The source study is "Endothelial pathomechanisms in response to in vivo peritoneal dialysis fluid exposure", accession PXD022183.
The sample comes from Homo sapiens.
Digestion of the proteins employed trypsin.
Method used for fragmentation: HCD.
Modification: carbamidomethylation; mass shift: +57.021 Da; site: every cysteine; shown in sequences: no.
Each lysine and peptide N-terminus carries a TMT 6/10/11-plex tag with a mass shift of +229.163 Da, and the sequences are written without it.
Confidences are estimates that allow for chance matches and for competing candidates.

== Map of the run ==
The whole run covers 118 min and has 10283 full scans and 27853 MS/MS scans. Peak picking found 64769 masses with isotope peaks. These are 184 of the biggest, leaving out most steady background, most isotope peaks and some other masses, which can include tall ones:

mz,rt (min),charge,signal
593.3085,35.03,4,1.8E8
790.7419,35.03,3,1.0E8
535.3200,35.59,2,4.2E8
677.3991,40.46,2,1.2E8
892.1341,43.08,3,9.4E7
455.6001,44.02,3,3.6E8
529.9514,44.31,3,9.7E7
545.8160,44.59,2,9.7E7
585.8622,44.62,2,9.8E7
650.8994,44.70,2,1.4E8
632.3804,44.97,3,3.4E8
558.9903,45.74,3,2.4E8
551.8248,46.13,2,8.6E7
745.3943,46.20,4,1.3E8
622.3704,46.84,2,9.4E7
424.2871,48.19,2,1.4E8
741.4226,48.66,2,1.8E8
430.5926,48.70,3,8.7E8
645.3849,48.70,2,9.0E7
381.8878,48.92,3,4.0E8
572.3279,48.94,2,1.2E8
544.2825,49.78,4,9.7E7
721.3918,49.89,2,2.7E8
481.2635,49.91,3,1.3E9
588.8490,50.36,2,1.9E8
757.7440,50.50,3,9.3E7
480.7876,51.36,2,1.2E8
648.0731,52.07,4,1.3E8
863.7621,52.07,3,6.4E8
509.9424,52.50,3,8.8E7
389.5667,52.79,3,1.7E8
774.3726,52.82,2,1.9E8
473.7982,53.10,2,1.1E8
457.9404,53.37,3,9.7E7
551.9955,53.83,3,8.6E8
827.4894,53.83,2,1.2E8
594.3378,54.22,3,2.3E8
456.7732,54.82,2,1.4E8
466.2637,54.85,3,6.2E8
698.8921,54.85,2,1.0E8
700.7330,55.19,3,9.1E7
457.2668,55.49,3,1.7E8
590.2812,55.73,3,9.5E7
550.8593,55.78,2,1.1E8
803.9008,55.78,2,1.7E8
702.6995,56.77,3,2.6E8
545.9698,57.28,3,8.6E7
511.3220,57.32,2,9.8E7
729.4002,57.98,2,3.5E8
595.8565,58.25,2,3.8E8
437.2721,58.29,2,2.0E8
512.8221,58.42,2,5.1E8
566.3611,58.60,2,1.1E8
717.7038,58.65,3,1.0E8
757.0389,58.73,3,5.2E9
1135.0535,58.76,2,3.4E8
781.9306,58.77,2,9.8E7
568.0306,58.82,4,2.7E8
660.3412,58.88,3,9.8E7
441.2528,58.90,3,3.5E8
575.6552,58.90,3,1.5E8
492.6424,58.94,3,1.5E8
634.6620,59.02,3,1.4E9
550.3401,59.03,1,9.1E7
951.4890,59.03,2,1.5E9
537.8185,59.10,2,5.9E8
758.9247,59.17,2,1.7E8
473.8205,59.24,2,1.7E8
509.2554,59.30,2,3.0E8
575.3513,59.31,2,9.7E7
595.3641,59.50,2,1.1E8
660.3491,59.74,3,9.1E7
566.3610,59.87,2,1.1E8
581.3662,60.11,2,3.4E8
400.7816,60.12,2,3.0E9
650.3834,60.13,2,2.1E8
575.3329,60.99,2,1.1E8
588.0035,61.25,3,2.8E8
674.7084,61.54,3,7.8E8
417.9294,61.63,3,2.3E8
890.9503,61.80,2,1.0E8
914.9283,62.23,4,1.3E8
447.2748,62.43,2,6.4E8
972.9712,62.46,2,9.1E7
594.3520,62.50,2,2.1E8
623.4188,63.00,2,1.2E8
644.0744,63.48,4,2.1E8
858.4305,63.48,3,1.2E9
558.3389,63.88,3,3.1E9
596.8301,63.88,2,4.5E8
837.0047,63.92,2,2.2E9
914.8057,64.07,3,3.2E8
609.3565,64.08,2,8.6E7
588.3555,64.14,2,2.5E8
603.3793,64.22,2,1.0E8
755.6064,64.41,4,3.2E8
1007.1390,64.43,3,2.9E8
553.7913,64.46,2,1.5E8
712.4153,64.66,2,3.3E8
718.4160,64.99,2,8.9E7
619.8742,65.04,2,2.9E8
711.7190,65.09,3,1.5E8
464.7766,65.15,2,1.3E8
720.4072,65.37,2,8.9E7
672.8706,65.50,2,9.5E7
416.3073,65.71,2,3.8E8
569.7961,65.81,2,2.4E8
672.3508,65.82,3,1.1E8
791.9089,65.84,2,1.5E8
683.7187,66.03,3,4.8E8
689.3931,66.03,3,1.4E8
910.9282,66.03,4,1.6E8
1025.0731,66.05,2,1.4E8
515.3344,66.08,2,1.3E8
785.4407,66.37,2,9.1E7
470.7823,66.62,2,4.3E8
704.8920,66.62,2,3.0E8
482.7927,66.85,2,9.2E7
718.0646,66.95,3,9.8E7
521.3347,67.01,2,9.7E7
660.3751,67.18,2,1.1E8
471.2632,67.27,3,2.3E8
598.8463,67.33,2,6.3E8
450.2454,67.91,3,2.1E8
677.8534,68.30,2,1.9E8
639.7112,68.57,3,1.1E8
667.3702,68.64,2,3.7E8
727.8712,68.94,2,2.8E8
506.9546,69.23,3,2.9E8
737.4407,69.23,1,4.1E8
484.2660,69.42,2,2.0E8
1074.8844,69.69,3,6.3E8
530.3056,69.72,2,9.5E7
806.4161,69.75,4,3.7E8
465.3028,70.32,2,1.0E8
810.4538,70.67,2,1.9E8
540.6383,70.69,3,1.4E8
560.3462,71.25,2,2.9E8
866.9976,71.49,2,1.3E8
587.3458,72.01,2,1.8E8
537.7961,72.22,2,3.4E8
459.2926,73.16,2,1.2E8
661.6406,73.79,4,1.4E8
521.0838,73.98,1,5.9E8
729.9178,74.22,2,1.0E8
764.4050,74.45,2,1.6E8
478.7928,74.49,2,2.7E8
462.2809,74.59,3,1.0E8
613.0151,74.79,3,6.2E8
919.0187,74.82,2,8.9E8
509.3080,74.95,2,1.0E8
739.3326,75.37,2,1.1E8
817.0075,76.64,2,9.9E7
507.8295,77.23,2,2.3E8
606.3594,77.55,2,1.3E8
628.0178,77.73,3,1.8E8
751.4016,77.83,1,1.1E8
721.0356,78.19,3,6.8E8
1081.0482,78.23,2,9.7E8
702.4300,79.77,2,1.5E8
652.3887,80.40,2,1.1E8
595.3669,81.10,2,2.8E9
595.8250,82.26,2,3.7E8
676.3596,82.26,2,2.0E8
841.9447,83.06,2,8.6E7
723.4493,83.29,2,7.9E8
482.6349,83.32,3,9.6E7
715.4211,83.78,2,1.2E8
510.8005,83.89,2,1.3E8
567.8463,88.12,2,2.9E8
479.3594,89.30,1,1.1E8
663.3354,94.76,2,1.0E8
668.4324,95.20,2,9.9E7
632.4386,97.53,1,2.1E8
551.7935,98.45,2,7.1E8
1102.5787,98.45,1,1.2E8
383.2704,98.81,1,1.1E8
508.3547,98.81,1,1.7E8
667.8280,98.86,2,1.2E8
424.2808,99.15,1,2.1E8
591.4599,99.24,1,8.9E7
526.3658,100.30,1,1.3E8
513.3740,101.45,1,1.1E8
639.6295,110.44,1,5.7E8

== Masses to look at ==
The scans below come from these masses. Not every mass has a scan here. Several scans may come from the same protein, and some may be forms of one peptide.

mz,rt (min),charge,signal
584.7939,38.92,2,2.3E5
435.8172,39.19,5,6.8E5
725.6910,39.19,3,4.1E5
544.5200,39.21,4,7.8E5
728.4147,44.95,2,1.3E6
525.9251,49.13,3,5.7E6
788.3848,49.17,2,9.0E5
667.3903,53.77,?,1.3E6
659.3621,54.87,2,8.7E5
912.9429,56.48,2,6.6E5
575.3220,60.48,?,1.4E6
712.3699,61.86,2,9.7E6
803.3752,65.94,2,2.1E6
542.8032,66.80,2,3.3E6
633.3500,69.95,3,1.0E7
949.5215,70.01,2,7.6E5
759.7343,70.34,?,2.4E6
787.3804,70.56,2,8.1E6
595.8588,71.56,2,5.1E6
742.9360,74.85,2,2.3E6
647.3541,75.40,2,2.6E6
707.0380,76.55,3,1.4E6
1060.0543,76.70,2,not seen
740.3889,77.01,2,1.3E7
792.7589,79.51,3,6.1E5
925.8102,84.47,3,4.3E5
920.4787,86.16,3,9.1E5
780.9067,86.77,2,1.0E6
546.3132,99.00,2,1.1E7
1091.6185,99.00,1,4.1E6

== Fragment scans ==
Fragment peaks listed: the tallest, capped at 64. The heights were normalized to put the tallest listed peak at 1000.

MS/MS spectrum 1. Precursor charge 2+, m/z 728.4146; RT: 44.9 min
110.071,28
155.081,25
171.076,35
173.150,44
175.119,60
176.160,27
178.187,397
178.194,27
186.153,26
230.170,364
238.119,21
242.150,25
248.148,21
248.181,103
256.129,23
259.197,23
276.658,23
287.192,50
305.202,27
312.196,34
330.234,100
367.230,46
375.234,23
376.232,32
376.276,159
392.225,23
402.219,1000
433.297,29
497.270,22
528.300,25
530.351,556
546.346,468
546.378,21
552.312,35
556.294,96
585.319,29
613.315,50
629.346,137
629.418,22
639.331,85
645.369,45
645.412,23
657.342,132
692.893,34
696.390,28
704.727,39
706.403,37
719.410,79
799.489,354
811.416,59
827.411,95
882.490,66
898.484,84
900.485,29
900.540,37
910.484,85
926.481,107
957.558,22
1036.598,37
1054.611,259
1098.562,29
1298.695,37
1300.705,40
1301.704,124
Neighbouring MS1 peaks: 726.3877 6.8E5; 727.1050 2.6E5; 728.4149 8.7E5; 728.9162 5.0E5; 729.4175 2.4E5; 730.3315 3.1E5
Peak labels: 376.276 is y1, 433.297 is y2, 530.351 is y3, 629.418 is y4, 799.489 is y6, 900.540 is y7, 957.558 is y8, 1054.611 is y9, 585.319 is y10++, 287.192 is b1, 402.219 is b2, 556.294 is b4, 657.342 is b5, 827.411 is b7, 926.481 is b8, 1036.598 is y9-H2O, 639.331 is b5-H2O, 259.197 is a1, 528.300 is a4, 629.346 is a5, 898.484 is a8, 719.410 is parent-H2O++, 155.081 is PG internal, 171.076 is P[Oxidation]G internal, 238.119 is PGT-H2O internal, 256.129 is PGT internal, 230.170 is cleaved tag
Plausible peptides:
- GDPGTP[Oxidation]GVPGK: 40%
- GDPGTPGVP[Oxidation]GK: 35%
- something else: 25%

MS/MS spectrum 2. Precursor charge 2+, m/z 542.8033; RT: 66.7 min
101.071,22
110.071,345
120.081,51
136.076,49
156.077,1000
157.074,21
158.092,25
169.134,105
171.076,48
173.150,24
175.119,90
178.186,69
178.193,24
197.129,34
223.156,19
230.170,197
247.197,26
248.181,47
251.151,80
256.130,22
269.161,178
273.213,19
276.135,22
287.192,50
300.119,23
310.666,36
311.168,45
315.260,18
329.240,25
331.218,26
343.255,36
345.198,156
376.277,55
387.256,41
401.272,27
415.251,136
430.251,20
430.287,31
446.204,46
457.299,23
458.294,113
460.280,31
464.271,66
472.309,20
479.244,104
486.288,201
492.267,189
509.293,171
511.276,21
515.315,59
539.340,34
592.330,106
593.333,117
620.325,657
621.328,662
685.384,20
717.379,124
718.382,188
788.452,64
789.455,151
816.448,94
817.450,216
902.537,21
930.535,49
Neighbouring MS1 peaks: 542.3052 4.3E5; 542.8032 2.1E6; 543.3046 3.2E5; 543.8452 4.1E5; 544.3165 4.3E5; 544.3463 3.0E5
Peak labels: 156.077 is y1, 269.161 is y2, 345.198 is b1, 492.267 is b2, 620.325 is b3, 717.379 is b4, 816.448 is b5, 251.151 is y2-H2O, 464.271 is a2, 592.330 is a3, 788.452 is a5, 169.134 is PV-CO internal, 197.129 is PV internal, 276.135 is FQ internal, 101.071 is imm. Q, 110.071 is imm. H, 120.081 is imm. F, 230.170 is cleaved tag
Plausible peptides:
- DFQPVLH: 98%

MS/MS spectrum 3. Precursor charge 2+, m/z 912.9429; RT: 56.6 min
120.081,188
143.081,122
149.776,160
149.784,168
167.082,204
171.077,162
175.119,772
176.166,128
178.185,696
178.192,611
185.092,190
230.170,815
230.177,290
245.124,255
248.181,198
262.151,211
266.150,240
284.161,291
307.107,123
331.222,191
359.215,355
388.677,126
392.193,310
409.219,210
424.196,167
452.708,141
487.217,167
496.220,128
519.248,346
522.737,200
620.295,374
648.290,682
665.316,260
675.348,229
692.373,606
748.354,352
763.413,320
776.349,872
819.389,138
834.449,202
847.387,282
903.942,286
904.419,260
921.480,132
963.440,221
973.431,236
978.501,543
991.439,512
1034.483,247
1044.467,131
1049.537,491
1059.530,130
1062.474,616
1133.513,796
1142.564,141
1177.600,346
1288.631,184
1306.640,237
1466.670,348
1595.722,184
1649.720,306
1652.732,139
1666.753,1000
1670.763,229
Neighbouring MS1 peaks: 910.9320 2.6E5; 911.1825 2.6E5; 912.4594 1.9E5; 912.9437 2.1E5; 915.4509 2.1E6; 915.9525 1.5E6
Peak labels: 175.119 is y1, 262.151 is y2, 409.219 is y3, 692.373 is y6, 763.413 is y7, 834.449 is y8, 921.480 is y9, 978.501 is y10, 1049.537 is y11, 1177.600 is y12, 1306.640 is y13, 1466.670 is y14, 359.215 is b1, 519.248 is b2, 648.290 is b3, 776.349 is b4, 847.387 is b5, 991.439 is b7, 1062.474 is b8, 1133.513 is b9, 245.124 is y2-NH3, 392.193 is y3-NH3, 675.348 is y6-NH3, 1288.631 is y13-H2O, 973.431 is b7-H2O, 1044.467 is b8-H2O, 331.222 is a1, 620.295 is a3, 748.354 is a4, 819.389 is a5, 963.440 is a7, 1034.483 is a8, 903.942 is parent-H2O++, 143.081 is AA internal, 167.082 is PS-H2O internal, 185.092 is PS internal, 266.150 is PSV-H2O internal, 284.161 is PSV internal, 120.081 is imm. F, 230.170 is cleaved tag
Plausible peptides:
- ECEQAGSAAPSVFSR: 99%

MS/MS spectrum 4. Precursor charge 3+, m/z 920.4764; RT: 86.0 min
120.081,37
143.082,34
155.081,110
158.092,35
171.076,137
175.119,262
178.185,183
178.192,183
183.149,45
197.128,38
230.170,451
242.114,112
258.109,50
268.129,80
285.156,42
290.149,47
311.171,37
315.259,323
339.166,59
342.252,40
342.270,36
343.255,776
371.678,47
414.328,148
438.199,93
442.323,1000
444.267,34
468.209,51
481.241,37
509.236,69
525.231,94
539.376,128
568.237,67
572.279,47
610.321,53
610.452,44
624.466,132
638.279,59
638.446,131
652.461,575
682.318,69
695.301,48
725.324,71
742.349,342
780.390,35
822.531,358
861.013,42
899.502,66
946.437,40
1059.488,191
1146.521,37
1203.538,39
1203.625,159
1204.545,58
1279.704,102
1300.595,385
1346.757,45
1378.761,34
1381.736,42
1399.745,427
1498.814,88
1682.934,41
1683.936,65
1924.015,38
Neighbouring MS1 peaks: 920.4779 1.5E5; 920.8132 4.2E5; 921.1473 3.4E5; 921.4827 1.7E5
Peak labels: 175.119 is y1, 290.149 is y2, 572.279 is y5, 742.349 is y7, 371.678 is y7++, 946.437 is y9, 1059.488 is y10, 1146.521 is y11, 1203.538 is y12, 1300.595 is y13, 343.255 is b1, 442.323 is b2, 539.376 is b3, 652.461 is b4, 822.531 is b6, 1346.757 is b12, 158.092 is y1-NH3, 725.324 is y7-NH3, 1682.934 is b16-H2O, 315.259 is a1, 414.328 is a2, 624.466 is a4, 143.082 is P[Oxidation]G-CO internal, 155.081 is GP internal, 171.076 is P[Oxidation]G internal, 197.128 is VP internal, 242.114 is P[Oxidation]GA internal, 258.109 is GAE internal, 268.129 is P[Oxidation]GP internal, 339.166 is PP[Oxidation]GA internal, 438.199 is P[Oxidation]GPP[Oxidation]G internal, 468.209 is PP[Oxidation]GAE internal, 509.236 is P[Oxidation]GPP[Oxidation]GA internal, 525.231 is PP[Oxidation]GAEG internal, 568.237 is P[Oxidation]GPQGD internal, 120.081 is imm. F, 230.170 is cleaved tag, 1204.545 is y12 13C, 1683.936 is b16-H2O 13C
Plausible peptides:
- IVPLP[Oxidation]GPP[Oxidation]GAEGLPGSP[Oxidation]GFP[Oxidation]GPQGDR: 70%
- something else: 30%

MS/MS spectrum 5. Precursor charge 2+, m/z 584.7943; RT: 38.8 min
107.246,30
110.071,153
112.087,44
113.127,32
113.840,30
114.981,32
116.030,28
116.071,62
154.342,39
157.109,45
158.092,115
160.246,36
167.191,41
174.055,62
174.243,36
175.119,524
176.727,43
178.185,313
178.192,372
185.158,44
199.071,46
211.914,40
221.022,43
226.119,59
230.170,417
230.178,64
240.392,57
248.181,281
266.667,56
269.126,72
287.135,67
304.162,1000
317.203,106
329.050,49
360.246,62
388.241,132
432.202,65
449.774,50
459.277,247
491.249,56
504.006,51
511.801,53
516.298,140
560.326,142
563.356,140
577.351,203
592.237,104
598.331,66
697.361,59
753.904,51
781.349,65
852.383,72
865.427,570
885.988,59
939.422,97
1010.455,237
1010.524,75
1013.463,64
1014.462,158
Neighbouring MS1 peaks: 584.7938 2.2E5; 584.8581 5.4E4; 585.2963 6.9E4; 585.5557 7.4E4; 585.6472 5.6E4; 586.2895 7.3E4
Peak labels: 175.119 is y1, 304.162 is y2, 781.349 is y6, 852.383 is y7, 317.203 is b1, 388.241 is b2, 459.277 is b3, 560.326 is b4, 865.427 is b6, 157.109 is y1-H2O, 158.092 is y1-NH3, 287.135 is y2-NH3, 592.237 is y4-NH3, 360.246 is a2, 112.087 is imm. R-NH3, 230.170 is cleaved tag
Plausible peptides:
- SAATW[Trp->Kynurenin]DER: 90%

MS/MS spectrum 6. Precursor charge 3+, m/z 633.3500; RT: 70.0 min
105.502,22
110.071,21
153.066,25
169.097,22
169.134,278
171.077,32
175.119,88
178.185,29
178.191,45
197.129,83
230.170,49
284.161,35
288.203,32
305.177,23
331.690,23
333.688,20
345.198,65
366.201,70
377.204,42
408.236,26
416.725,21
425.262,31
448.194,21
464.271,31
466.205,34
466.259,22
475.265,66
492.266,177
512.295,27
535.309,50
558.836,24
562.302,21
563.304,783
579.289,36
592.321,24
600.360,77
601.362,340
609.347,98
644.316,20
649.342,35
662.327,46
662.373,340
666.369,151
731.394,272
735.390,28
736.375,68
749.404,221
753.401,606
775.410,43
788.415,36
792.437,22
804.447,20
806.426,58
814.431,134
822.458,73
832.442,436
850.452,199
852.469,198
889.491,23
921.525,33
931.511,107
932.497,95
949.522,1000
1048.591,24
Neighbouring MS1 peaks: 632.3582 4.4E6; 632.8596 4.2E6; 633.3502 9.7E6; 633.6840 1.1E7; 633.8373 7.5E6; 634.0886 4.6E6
Peak labels: 175.119 is y1, 288.203 is y2, 425.262 is y3, 512.295 is y4, 609.347 is y5, 305.177 is y5++, 666.369 is y6, 333.688 is y6++, 753.401 is y7, 377.204 is y7++, 852.469 is y8, 475.265 is y9++, 1048.591 is y10, 345.198 is b1, 492.266 is b2, 563.304 is b3, 662.373 is b4, 749.404 is b5, 850.452 is b6, 949.522 is b7, 408.236 is y3-NH3, 592.321 is y5-NH3, 649.342 is y6-NH3, 735.390 is y7-H2O, 736.375 is y7-NH3, 932.497 is y9-NH3, 466.259 is y9-H2O++, 731.394 is b5-H2O, 832.442 is b6-H2O, 931.511 is b7-H2O, 464.271 is a2, 535.309 is a3, 822.458 is a6, 921.525 is a7, 169.134 is VP-CO internal, 197.129 is VP internal, 284.161 is PVS internal, 110.071 is imm. H, 230.170 is cleaved tag
Plausible peptides:
- DFAVSTVPVSGPSHLR: 99%

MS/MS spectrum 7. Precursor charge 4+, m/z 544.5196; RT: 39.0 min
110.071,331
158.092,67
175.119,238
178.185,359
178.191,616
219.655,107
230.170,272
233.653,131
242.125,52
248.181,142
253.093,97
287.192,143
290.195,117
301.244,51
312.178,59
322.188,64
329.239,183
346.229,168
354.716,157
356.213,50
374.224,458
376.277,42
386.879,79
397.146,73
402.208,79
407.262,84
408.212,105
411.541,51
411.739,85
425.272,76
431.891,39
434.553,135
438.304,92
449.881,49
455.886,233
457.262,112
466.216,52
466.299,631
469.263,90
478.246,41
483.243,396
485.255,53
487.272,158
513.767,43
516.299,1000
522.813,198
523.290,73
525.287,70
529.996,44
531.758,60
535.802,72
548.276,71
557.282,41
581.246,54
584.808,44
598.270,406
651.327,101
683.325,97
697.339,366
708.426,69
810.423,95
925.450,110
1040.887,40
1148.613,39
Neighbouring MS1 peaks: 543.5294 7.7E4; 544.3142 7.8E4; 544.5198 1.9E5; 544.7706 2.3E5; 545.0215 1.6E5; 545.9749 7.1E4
Peak labels: 175.119 is y1, 312.178 is y2, 483.243 is y4, 242.125 is y4++, 598.270 is y5, 697.339 is y6, 810.423 is y7, 925.450 is y8, 531.758 is y9++, 329.239 is b1, 466.299 is b2, 233.653 is b2++, 290.195 is b3++, 708.426 is b4, 354.716 is b4++, 411.739 is b5++, 485.255 is b6++, 513.767 is b7++, 557.282 is b8++, 683.325 is b10++, 455.886 is b10+++, 158.092 is y1-NH3, 408.212 is y3-H2O, 466.216 is y4-NH3, 581.246 is y5-NH3, 548.276 is b8-H2O++, 301.244 is a1, 438.304 is a2, 253.093 is HD internal, 397.146 is GSHD internal, 110.071 is imm. H, 230.170 is cleaved tag
Plausible peptides:
- VHLENM[Oxidation]GSHDIVDGNHR: 99%

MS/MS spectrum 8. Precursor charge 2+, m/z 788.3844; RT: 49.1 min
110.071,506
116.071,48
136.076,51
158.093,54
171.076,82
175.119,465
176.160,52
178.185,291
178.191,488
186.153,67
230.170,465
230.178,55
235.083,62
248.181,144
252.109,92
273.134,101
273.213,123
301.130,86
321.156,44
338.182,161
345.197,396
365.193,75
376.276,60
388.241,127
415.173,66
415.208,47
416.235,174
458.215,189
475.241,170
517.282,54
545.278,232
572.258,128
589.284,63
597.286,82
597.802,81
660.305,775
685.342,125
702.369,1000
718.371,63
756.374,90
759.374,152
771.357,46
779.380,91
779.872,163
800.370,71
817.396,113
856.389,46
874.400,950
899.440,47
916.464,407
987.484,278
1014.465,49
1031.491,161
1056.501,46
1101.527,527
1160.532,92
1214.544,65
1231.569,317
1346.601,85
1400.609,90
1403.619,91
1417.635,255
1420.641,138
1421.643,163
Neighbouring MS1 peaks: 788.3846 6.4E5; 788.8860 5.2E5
Peak labels: 175.119 is y1, 338.182 is y2, 475.241 is y3, 589.284 is y4, 702.369 is y5, 817.396 is y6, 916.464 is y7, 1031.491 is y8, 1160.532 is y9, 1231.569 is y10, 345.197 is b1, 416.235 is b2, 545.278 is b3, 660.305 is b4, 759.374 is b5, 874.400 is b6, 987.484 is b7, 1101.527 is b8, 158.093 is y1-NH3, 321.156 is y2-NH3, 458.215 is y3-NH3, 572.258 is y4-NH3, 685.342 is y5-NH3, 800.370 is y6-NH3, 899.440 is y7-NH3, 1014.465 is y8-NH3, 1214.544 is y10-NH3, 856.389 is b6-H2O, 388.241 is a2, 517.282 is a3, 779.380 is parent-H2O++, 779.872 is parent-NH3++, 252.109 is NH internal, 273.134 is HY-CO internal, 301.130 is HY internal, 365.193 is LNH internal, 415.173 is NHY internal, 110.071 is imm. H, 136.076 is imm. Y, 230.170 is cleaved tag
Plausible peptides:
- DAEDVDLNHYR: 99%

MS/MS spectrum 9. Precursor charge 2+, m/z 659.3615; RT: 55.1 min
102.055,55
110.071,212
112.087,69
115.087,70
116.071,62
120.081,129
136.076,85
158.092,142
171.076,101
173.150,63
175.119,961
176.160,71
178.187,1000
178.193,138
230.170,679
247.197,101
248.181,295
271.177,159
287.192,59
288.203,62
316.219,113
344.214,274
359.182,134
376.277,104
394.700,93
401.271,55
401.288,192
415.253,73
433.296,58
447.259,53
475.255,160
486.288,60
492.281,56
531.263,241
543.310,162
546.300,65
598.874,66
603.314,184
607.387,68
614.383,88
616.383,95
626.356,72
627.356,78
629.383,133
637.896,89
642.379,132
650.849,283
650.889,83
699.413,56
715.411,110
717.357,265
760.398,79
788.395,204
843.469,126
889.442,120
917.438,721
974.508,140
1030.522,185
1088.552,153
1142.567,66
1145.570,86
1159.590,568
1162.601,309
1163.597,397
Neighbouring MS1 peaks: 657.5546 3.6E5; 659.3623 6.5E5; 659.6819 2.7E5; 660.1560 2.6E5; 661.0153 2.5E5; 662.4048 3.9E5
Peak labels: 175.119 is y1, 288.203 is y2, 401.288 is y3, 715.411 is y6, 843.469 is y7, 974.508 is y8, 344.214 is b1, 475.255 is b2, 603.314 is b3, 717.357 is b4, 788.395 is b5, 917.438 is b6, 1030.522 is b7, 158.092 is y1-NH3, 271.177 is y2-NH3, 316.219 is a1, 447.259 is a2, 760.398 is a5, 889.442 is a6, 650.849 is parent-NH3++, 102.055 is imm. E, 112.087 is imm. R-NH3, 230.170 is cleaved tag
Plausible peptides:
- NMQNAEIIR: 99%

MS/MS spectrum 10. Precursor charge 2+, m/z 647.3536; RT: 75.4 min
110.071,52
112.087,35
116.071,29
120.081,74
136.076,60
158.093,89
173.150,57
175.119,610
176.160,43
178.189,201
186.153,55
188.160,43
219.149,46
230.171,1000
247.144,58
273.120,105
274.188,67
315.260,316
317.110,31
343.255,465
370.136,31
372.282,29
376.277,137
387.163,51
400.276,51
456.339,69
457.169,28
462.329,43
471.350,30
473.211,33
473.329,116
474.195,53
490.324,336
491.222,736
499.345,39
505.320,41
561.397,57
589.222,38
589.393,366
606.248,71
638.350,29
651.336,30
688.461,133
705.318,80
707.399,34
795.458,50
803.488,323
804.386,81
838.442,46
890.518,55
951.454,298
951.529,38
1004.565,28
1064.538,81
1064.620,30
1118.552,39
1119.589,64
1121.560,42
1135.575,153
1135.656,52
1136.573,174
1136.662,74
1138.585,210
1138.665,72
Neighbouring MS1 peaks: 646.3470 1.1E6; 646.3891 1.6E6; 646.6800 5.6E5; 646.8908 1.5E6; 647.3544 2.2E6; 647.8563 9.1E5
Peak labels: 175.119 is y1, 491.222 is y4, 606.248 is y5, 705.318 is y6, 804.386 is y7, 951.454 is y8, 343.255 is b1, 490.324 is b2, 589.393 is b3, 688.461 is b4, 803.488 is b5, 890.518 is b6, 1004.565 is b7, 1119.589 is b8, 158.093 is y1-NH3, 273.120 is y2-NH3, 387.163 is y3-NH3, 473.211 is y4-H2O, 474.195 is y4-NH3, 589.222 is y5-NH3, 315.260 is a1, 462.329 is a2, 561.397 is a3, 638.350 is parent-H2O++, 219.149 is FV-CO internal, 247.144 is FV internal, 317.110 is DSN internal, 112.087 is imm. R-NH3, 120.081 is imm. F, 230.171 is cleaved tag
Plausible peptides:
- IFVVDSNDR: 99%

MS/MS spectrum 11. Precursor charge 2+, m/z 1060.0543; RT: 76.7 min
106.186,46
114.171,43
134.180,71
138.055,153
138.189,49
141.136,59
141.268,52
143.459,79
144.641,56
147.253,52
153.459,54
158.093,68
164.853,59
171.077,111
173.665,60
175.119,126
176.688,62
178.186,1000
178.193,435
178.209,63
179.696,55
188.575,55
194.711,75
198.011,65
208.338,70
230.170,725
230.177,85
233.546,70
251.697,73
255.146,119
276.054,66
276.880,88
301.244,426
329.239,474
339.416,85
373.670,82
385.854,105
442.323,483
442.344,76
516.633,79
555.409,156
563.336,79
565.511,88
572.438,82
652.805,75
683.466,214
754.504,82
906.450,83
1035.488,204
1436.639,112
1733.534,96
Peak labels: 175.119 is y1, 906.450 is y8, 1035.488 is y9, 1436.639 is y13, 329.239 is b1, 442.323 is b2, 555.409 is b3, 683.466 is b4, 754.504 is b5, 158.093 is y1-NH3, 255.146 is y2-NH3, 301.244 is a1, 230.170 is cleaved tag
Plausible peptides:
- VLLQASQDENFGNTTPR: 99%

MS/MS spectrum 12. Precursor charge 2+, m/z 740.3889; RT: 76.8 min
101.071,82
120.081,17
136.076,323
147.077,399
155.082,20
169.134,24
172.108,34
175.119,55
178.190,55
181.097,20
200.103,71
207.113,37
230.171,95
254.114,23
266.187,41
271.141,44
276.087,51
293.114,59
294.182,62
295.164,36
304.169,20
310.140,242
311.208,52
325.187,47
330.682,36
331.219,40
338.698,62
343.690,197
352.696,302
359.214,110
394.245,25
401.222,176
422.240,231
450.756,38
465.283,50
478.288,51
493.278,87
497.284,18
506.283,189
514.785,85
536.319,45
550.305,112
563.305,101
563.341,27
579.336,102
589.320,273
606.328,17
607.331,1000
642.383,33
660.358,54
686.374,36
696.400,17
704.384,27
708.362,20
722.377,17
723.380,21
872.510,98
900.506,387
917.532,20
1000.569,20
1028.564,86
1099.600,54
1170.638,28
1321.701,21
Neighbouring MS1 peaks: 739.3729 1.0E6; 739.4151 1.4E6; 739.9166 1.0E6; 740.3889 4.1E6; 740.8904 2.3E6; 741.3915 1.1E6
Peak labels: 147.077 is y1, 310.140 is y2, 359.214 is b1, 506.283 is b2, 607.331 is b3, 704.384 is b4, 900.506 is b6, 1028.564 is b7, 1099.600 is b8, 1170.638 is b9, 293.114 is y2-NH3, 589.320 is b3-H2O, 686.374 is b4-H2O, 331.219 is a1, 478.288 is a2, 579.336 is a3, 872.510 is a6, 1000.569 is a7, 172.108 is QA-CO internal, 200.103 is QA internal, 271.141 is QAA internal, 294.182 is PPV internal, 325.187 is PVQ internal, 422.240 is PPVQ internal, 493.278 is PPVQA internal, 101.071 is imm. Q, 120.081 is imm. F, 136.076 is imm. Y, 230.171 is cleaved tag
Plausible peptides:
- EFTPPVQAAYQ: 99%

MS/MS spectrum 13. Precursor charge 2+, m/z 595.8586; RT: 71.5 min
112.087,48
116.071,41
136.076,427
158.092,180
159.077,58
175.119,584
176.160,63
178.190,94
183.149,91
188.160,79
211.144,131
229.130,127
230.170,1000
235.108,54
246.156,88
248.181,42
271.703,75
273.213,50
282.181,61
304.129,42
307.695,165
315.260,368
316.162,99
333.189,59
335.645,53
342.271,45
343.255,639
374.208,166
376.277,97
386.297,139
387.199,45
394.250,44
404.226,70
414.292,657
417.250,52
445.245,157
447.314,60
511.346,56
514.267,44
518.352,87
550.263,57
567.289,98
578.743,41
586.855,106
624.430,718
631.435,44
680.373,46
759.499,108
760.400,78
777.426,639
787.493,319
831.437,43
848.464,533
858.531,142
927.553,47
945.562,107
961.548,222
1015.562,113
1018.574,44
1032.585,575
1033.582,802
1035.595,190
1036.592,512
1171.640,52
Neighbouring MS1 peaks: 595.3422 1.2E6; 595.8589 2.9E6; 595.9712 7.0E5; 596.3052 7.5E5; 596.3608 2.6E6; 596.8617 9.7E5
Peak labels: 175.119 is y1, 246.156 is y2, 333.189 is y3, 404.226 is y4, 567.289 is y5, 680.373 is y6, 777.426 is y7, 848.464 is y8, 343.255 is b1, 414.292 is b2, 511.346 is b3, 624.430 is b4, 787.493 is b5, 858.531 is b6, 945.562 is b7, 158.092 is y1-NH3, 229.130 is y2-NH3, 316.162 is y3-NH3, 387.199 is y4-NH3, 550.263 is y5-NH3, 760.400 is y7-NH3, 831.437 is y8-NH3, 927.553 is b7-H2O, 315.260 is a1, 386.297 is a2, 759.499 is a5, 586.855 is parent-H2O++, 159.077 is AS internal, 183.149 is PL-CO internal, 211.144 is PL internal, 235.108 is YA internal, 282.181 is APL internal, 374.208 is PLY internal, 445.245 is APLY internal, 112.087 is imm. R-NH3, 136.076 is imm. Y, 230.170 is cleaved tag
Plausible peptides:
- LAPLYASAR: 99%

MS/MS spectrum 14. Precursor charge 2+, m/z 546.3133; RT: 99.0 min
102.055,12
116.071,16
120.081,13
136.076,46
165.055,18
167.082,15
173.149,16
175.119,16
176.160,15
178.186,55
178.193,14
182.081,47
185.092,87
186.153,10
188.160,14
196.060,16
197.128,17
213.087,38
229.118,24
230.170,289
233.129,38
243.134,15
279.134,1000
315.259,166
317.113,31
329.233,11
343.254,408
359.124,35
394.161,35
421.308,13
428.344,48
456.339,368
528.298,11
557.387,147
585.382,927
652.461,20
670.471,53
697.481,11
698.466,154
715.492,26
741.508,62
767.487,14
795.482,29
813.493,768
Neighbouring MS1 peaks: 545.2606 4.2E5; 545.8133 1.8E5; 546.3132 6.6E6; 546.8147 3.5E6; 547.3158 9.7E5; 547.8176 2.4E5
Peak labels: 182.081 is y1, 279.134 is y2, 394.161 is y3, 343.254 is b1, 456.339 is b2, 585.382 is b3, 698.466 is b4, 813.493 is b5, 795.482 is b5-H2O, 315.259 is a1, 428.344 is a2, 557.387 is a3, 670.471 is a4, 185.092 is DP-CO internal, 213.087 is DP internal, 229.118 is ID internal, 243.134 is LE internal, 102.055 is imm. E, 136.076 is imm. Y, 230.170 is cleaved tag
Plausible peptides:
- LLEIDPY: 99%

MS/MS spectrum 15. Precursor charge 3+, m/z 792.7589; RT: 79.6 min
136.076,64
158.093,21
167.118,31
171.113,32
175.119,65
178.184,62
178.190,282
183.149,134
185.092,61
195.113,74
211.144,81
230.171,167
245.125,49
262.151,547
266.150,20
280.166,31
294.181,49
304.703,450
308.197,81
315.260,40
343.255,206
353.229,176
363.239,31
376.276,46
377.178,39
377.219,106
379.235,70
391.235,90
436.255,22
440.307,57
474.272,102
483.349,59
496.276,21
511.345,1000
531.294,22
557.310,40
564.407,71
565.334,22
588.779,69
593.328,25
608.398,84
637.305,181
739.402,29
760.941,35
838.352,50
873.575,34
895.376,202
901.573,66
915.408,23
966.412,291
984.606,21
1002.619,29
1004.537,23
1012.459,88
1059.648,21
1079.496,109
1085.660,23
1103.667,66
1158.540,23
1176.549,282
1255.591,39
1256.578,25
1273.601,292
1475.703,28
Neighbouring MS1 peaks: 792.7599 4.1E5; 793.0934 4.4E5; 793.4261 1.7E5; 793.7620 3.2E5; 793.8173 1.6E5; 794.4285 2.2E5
Peak labels: 175.119 is y1, 262.151 is y2, 377.178 is y3, 838.352 is y8, 895.376 is y9, 966.412 is y10, 1079.496 is y11, 1176.549 is y12, 588.779 is y12++, 1273.601 is y13, 637.305 is y13++, 1475.703 is y15, 343.255 is b1, 440.307 is b2, 511.345 is b3, 608.398 is b4, 901.573 is b7, 1002.619 is b8, 1103.667 is b9, 158.093 is y1-NH3, 245.125 is y2-NH3, 1158.540 is y12-H2O, 1255.591 is y13-H2O, 1256.578 is y13-NH3, 984.606 is b8-H2O, 1085.660 is b9-H2O, 315.260 is a1, 483.349 is a3, 873.575 is a7, 167.118 is PP-CO internal, 183.149 is PL-CO internal, 195.113 is PP internal, 211.144 is PL internal, 266.150 is PAP internal, 294.181 is PPV internal, 308.197 is PPL internal, 379.235 is PPLA internal, 391.235 is PPPV internal, 436.255 is PPLAG internal, 496.276 is PPVTT internal, 593.328 is PPPVTT internal, 230.171 is cleaved tag
Plausible peptides:
- LPAPPPVTTPPLAGGSSTEDSR: 99%

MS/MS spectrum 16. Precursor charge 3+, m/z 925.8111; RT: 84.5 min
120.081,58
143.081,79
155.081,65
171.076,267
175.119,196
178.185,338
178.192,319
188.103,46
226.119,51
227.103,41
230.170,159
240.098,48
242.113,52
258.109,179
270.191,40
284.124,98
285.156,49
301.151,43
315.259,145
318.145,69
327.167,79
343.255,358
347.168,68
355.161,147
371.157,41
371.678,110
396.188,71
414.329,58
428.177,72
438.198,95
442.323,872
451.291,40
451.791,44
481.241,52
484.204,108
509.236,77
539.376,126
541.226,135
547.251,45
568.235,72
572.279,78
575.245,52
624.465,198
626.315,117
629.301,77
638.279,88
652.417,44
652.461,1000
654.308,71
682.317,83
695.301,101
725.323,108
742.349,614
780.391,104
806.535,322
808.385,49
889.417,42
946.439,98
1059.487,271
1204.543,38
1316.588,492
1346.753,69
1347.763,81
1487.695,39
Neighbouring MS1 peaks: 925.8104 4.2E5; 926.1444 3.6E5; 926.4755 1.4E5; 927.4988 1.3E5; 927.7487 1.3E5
Peak labels: 175.119 is y1, 347.168 is y3, 572.279 is y5, 629.301 is y6, 742.349 is y7, 371.678 is y7++, 889.417 is y8, 946.439 is y9, 1059.487 is y10, 1316.588 is y13, 343.255 is b1, 442.323 is b2, 539.376 is b3, 652.461 is b4, 806.535 is b6, 1346.753 is b12, 725.323 is y7-NH3, 315.259 is a1, 414.329 is a2, 624.465 is a4, 143.081 is GP[Oxidation]-CO internal, 155.081 is PG internal, 171.076 is GP[Oxidation] internal, 226.119 is PQ internal, 227.103 is P[Oxidation]P[Oxidation] internal, 240.098 is GAE-H2O internal, 242.113 is P[Oxidation]GA internal, 258.109 is GAE internal, 284.124 is GP[Oxidation]P[Oxidation] internal, 318.145 is P[Oxidation]GF internal, 355.161 is P[Oxidation]P[Oxidation]GA internal, 371.157 is P[Oxidation]GAE internal, 396.188 is P[Oxidation]GPQ internal, 428.177 is P[Oxidation]GAEG internal, 438.198 is PGP[Oxidation]P[Oxidation]G internal, 484.204 is P[Oxidation]P[Oxidation]GAE internal, 509.236 is PGP[Oxidation]P[Oxidation]GA internal, 541.226 is P[Oxidation]P[Oxidation]GAEG internal, 568.235 is P[Oxidation]GPQGD internal, 575.245 is P[Oxidation]GSP[Oxidation]GF internal, 120.081 is imm. F, 230.170 is cleaved tag, 1347.763 is b12 13C
Plausible peptides:
- IVPLPGP[Oxidation]P[Oxidation]GAEGLP[Oxidation]GSP[Oxidation]GFP[Oxidation]GPQGDR: 60%
- IVPLP[Oxidation]GPP[Oxidation]GAEGLP[Oxidation]GSP[Oxidation]GFP[Oxidation]GPQGDR: 10%
- something else: 30%

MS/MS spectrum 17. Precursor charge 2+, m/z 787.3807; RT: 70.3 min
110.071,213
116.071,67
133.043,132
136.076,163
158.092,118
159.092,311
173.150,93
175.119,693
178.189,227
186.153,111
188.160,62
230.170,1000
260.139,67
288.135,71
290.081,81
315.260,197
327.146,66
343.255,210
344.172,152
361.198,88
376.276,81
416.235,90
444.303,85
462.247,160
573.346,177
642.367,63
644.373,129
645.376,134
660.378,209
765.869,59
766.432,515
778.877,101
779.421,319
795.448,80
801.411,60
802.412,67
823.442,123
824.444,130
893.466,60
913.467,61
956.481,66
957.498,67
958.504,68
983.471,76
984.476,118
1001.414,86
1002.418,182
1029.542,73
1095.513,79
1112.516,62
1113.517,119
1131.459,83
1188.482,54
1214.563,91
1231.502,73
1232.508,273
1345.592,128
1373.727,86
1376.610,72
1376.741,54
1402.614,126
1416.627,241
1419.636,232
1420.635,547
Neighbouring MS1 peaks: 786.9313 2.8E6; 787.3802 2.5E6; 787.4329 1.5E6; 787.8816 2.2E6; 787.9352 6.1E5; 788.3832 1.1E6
Peak labels: 175.119 is y1, 361.198 is y2, 462.247 is y3, 1001.414 is y7, 1231.502 is y9, 343.255 is b1, 444.303 is b2, 573.346 is b3, 660.378 is b4, 823.442 is b5, 983.471 is b6, 1112.516 is b7, 158.092 is y1-NH3, 344.172 is y2-NH3, 642.367 is b4-H2O, 315.260 is a1, 795.448 is a5, 133.043 is imm. C(cam), 136.076 is imm. Y, 159.092 is imm. W, 230.170 is cleaved tag, 824.444 is b5 13C
Plausible peptides:
- LTESYCETWR: 99%

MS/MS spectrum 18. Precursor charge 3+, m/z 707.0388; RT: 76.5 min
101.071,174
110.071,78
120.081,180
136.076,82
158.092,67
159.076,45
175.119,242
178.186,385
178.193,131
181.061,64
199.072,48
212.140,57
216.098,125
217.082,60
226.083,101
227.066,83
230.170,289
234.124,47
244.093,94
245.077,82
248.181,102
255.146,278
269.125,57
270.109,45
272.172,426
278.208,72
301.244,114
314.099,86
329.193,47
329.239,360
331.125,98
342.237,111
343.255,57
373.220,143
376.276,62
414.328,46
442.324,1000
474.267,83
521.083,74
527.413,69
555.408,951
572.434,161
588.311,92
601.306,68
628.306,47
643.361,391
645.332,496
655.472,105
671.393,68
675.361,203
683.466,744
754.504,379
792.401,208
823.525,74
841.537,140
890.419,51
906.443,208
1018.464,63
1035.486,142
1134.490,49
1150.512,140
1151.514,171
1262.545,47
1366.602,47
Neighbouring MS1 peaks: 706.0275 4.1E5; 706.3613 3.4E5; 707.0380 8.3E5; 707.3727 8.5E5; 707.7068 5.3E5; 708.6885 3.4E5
Same neutral mass as scan 11, in a different charge state and at about the same time. Recurring here: scan 11's b1, b2, b3, b4, b5, y1, y8 and y9.
Peak labels: 175.119 is y1, 272.172 is y2, 373.220 is y3, 474.267 is y4, 588.311 is y5, 645.332 is y6, 792.401 is y7, 906.443 is y8, 1035.486 is y9, 1150.512 is y10, 329.239 is b1, 442.324 is b2, 555.408 is b3, 683.466 is b4, 754.504 is b5, 841.537 is b6, 158.092 is y1-NH3, 255.146 is y2-NH3, 628.306 is y6-NH3, 1018.464 is y9-NH3, 823.525 is b6-H2O, 301.244 is a1, 414.328 is a2, 527.413 is a3, 655.472 is a4, 159.076 is AS internal, 216.098 is SQ internal, 217.082 is DE-CO internal, 227.066 is DE-H2O internal, 244.093 is QD internal, 245.077 is DE internal, 331.125 is SQD internal, 101.071 is imm. Q, 120.081 is imm. F, 230.170 is cleaved tag, 1151.514 is y10 13C
Plausible peptides:
- VLLQASQDENFGNTTPR: 99%

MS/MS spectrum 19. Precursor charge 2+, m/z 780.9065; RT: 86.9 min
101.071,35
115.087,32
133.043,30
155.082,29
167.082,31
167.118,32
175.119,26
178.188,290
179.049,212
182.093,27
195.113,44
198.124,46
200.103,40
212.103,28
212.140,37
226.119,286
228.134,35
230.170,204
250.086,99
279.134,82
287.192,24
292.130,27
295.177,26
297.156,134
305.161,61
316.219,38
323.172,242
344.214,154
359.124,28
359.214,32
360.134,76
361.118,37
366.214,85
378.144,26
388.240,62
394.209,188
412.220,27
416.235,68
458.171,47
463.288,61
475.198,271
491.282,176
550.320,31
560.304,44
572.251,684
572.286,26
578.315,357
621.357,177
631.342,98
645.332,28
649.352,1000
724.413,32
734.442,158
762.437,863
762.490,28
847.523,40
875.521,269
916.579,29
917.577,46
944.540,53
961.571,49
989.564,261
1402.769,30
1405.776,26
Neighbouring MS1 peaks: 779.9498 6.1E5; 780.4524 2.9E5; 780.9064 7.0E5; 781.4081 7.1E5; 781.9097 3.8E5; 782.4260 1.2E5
Peak labels: 179.049 is y1, 250.086 is y2, 378.144 is y3, 475.198 is y4, 572.251 is y5, 344.214 is b1, 491.282 is b2, 578.315 is b3, 649.352 is b4, 762.437 is b5, 875.521 is b6, 989.564 is b7, 360.134 is y3-H2O, 361.118 is y3-NH3, 458.171 is y4-NH3, 560.304 is b3-H2O, 631.342 is b4-H2O, 316.219 is a1, 463.288 is a2, 550.320 is a3, 621.357 is a4, 734.442 is a5, 847.523 is a6, 961.571 is a7, 167.118 is PP-CO internal, 195.113 is PP internal, 198.124 is PQ-CO internal, 200.103 is QA internal, 212.103 is NP internal, 226.119 is PQ internal, 228.134 is IN internal, 297.156 is PQA internal, 323.172 is PPQ internal, 394.209 is PPQA internal, 101.071 is imm. Q, 133.043 is imm. C(cam), 230.170 is cleaved tag
Plausible peptides:
- NFSAIINPPQAC: 99%

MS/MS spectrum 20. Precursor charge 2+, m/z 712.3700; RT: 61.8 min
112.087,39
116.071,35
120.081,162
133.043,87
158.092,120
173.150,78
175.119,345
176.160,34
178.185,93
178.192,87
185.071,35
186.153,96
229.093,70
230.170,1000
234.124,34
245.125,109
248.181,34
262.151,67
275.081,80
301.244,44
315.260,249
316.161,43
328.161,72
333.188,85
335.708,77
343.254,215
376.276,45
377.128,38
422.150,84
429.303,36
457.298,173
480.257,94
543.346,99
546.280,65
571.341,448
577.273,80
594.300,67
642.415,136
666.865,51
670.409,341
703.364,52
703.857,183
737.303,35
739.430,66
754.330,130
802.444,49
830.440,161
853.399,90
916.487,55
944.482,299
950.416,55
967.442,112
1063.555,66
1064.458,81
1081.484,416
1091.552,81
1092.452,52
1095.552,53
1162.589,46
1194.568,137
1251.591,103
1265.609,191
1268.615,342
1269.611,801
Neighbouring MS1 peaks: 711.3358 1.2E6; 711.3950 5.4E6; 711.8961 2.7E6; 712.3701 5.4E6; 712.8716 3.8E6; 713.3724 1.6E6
Peak labels: 175.119 is y1, 262.151 is y2, 333.188 is y3, 480.257 is y4, 594.300 is y5, 754.330 is y6, 853.399 is y7, 967.442 is y8, 1081.484 is y9, 343.254 is b1, 457.298 is b2, 571.341 is b3, 670.409 is b4, 830.440 is b5, 944.482 is b6, 1091.552 is b7, 1162.589 is b8, 158.092 is y1-NH3, 245.125 is y2-NH3, 316.161 is y3-NH3, 577.273 is y5-NH3, 737.303 is y6-NH3, 950.416 is y8-NH3, 1064.458 is y9-NH3, 315.260 is a1, 429.303 is a2, 543.346 is a3, 642.415 is a4, 802.444 is a5, 916.487 is a6, 1063.555 is a7, 703.364 is parent-H2O++, 703.857 is parent-NH3++, 229.093 is NN internal, 275.081 is CN internal, 328.161 is NNV internal, 422.150 is CNF internal, 112.087 is imm. R-NH3, 120.081 is imm. F, 133.043 is imm. C(cam), 230.170 is cleaved tag
Plausible peptides:
- INNVCNFASR: 99%

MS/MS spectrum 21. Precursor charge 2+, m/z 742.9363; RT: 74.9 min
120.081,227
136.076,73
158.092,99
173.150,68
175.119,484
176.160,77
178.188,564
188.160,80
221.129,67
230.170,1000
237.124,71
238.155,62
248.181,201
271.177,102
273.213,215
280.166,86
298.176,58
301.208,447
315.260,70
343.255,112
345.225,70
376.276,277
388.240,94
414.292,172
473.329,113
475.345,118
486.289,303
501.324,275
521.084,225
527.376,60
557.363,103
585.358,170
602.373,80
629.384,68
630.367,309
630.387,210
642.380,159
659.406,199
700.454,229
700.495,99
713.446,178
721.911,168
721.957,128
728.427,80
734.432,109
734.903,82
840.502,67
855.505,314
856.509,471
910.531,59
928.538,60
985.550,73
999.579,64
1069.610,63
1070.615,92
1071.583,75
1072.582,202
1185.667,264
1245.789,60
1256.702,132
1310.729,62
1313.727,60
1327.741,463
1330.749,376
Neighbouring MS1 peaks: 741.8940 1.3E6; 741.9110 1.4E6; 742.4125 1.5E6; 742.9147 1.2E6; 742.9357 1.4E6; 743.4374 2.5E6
Peak labels: 175.119 is y1, 855.505 is y8, 1071.583 is y10, 301.208 is b1, 414.292 is b2, 501.324 is b3, 630.367 is b4, 840.502 is b6, 1069.610 is b9, 158.092 is y1-NH3, 271.177 is y2-NH3, 273.213 is a1, 473.329 is a3, 602.373 is a4, 280.166 is PLS-H2O internal, 298.176 is PLS internal, 230.170 is cleaved tag
Plausible peptides:
- ALSEPLSAAQLR: 99%

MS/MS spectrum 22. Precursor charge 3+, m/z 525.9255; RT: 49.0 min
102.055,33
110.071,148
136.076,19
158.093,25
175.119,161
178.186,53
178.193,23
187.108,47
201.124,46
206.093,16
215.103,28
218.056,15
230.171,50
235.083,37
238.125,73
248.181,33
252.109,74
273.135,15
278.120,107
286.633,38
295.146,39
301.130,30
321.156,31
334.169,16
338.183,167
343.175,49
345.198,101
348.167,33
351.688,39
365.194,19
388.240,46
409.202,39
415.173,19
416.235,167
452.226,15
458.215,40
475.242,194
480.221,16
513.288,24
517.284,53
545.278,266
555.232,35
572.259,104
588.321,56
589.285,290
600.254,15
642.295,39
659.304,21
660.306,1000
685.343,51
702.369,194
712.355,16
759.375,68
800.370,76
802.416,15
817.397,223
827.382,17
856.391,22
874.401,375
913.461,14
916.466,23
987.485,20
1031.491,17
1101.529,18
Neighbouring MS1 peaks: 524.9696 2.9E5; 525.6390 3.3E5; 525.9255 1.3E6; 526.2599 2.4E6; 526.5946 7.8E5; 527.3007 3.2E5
Same neutral mass as scan 8, in a different charge state and at about the same time. Recurring here: that scan's y1, y2, y3, y4, y5, y6, y7 and y8.
Peak labels: 175.119 is y1, 338.183 is y2, 475.242 is y3, 238.125 is y3++, 589.285 is y4, 295.146 is y4++, 702.369 is y5, 351.688 is y5++, 817.397 is y6, 409.202 is y6++, 916.466 is y7, 1031.491 is y8, 345.198 is b1, 416.235 is b2, 545.278 is b3, 660.306 is b4, 759.375 is b5, 874.401 is b6, 987.485 is b7, 1101.529 is b8, 158.093 is y1-NH3, 321.156 is y2-NH3, 458.215 is y3-NH3, 572.259 is y4-NH3, 286.633 is y4-NH3++, 685.343 is y5-NH3, 343.175 is y5-NH3++, 800.370 is y6-NH3, 642.295 is b4-H2O, 856.391 is b6-H2O, 388.240 is a2, 517.284 is a3, 187.108 is DV-CO internal, 215.103 is DV internal, 252.109 is NH internal, 273.135 is HY-CO internal, 301.130 is HY internal, 365.194 is LNH internal, 415.173 is NHY internal, 480.221 is DLNH internal, 102.055 is imm. E, 110.071 is imm. H, 136.076 is imm. Y, 230.171 is cleaved tag
Plausible peptides:
- DAEDVDLNHYR: 99%

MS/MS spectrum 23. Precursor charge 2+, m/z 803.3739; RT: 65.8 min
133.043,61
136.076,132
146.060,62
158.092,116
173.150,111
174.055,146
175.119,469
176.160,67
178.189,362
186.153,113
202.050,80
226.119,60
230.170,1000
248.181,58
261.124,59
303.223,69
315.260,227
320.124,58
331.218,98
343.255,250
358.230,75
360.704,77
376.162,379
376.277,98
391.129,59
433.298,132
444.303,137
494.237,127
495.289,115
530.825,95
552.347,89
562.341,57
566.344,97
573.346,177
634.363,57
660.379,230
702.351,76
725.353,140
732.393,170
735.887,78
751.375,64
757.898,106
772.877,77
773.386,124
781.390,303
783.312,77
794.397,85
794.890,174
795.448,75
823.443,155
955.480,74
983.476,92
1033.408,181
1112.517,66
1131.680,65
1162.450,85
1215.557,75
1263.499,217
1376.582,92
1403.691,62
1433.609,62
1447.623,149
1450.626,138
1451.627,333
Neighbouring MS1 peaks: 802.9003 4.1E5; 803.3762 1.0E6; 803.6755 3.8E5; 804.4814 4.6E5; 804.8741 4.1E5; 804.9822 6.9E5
Compared with scan 17, the neutral mass is about 31.99 Da heavier. Shared peaks include that scan's b1, b2, b3, b4, b5, b6, b7 and y1. Moved by the same mass: scan 17's y3 to 494.237, y7 to 1033.408, y9 to 1263.499.
Peak labels: 175.119 is y1, 494.237 is y3, 783.312 is y5, 1033.408 is y7, 1162.450 is y8, 1263.499 is y9, 343.255 is b1, 444.303 is b2, 573.346 is b3, 660.379 is b4, 823.443 is b5, 983.476 is b6, 1112.517 is b7, 158.092 is y1-NH3, 376.162 is y2-NH3, 315.260 is a1, 795.448 is a5, 955.480 is a6, 391.129 is CET internal, 133.043 is imm. C(cam), 136.076 is imm. Y, 230.170 is cleaved tag
Plausible peptides:
- LTESYCETW[Dioxidation]R: 90%

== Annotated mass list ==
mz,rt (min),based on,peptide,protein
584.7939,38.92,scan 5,SAATW[Trp->Kynurenin]DER,SPTBN1
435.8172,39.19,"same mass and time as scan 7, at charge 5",VHLENM[Oxidation]GSHDIVDGNHR,SPTBN1 (or a close relative)
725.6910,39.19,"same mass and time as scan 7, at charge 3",VHLENM[Oxidation]GSHDIVDGNHR,SPTBN1 (or a close relative)
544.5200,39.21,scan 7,VHLENM[Oxidation]GSHDIVDGNHR,SPTBN1 (or a close relative)
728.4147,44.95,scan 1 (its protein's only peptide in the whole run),GDPGTP[Oxidation]GVPGK (only a guess),"COL4A1, if the peptide is right (rests on one peptide)"
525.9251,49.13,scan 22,DAEDVDLNHYR,PPP1R7
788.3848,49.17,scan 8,DAEDVDLNHYR,PPP1R7
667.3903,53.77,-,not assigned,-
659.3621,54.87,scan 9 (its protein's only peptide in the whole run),NMQNAEIIR,STAG1 (rests on one peptide)
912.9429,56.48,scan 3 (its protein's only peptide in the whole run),ECEQAGSAAPSVFSR,MUSTN1 (rests on one peptide)
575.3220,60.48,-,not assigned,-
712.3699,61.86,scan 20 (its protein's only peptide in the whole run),INNVCNFASR,COL4A1 (or a close relative) (rests on one peptide)
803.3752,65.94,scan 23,LTESYCETW[Dioxidation]R,COL18A1
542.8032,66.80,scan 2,DFQPVLH,COL18A1
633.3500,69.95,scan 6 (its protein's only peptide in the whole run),DFAVSTVPVSGPSHLR,DDAH2 (rests on one peptide)
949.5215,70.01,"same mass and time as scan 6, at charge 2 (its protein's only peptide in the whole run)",DFAVSTVPVSGPSHLR,DDAH2 (rests on one peptide)
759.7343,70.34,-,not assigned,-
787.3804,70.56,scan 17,LTESYCETWR,COL18A1
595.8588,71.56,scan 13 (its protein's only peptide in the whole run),LAPLYASAR,LTC4S (rests on one peptide)
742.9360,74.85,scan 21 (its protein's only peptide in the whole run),ALSEPLSAAQLR,CHPT1 (rests on one peptide)
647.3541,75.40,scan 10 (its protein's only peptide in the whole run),IFVVDSNDR,ARF4 (or a close relative) (rests on one peptide)
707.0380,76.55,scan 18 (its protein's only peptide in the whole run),VLLQASQDENFGNTTPR,NUP107 (rests on one peptide)
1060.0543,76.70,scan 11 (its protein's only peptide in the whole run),VLLQASQDENFGNTTPR,NUP107 (rests on one peptide)
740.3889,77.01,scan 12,EFTPPVQAAYQ,HBB (or a close relative)
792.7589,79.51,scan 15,LPAPPPVTTPPLAGGSSTEDSR,COL18A1
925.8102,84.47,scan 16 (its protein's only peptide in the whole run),IVPLPGP[Oxidation]P[Oxidation]GAEGLP[Oxidation]GSP[Oxidation]GFP[Oxidation]GPQGDR (uncertain),"COL4A1, if the peptide is right (rests on one peptide)"
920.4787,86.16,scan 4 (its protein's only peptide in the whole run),IVPLP[Oxidation]GPP[Oxidation]GAEGLPGSP[Oxidation]GFP[Oxidation]GPQGDR (uncertain),"COL4A1, if the peptide is right (rests on one peptide)"
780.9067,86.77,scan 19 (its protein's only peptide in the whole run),NFSAIINPPQAC,DLAT (rests on one peptide)
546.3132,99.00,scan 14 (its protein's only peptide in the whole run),LLEIDPY,GBE1 (rests on one peptide)
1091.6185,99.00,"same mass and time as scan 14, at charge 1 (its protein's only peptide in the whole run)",LLEIDPY,GBE1 (rests on one peptide)

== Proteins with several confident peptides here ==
- Scans 2, 15, 17 and 23: 3 peptides of Collagen alpha-1(XVIII) chain (COL18A1, P39060). These scans cover residues 689-710, 1576-1582 and 1701-1710 of its 1754 residues.
- Scans 5 and 7: 2 peptides of Spectrin beta chain, non-erythrocytic 1 (SPTBN1, Q01082). These scans cover residues 128-144 and 2065-2072 of its 2364 residues. 1 of the peptides could also come from a close relative.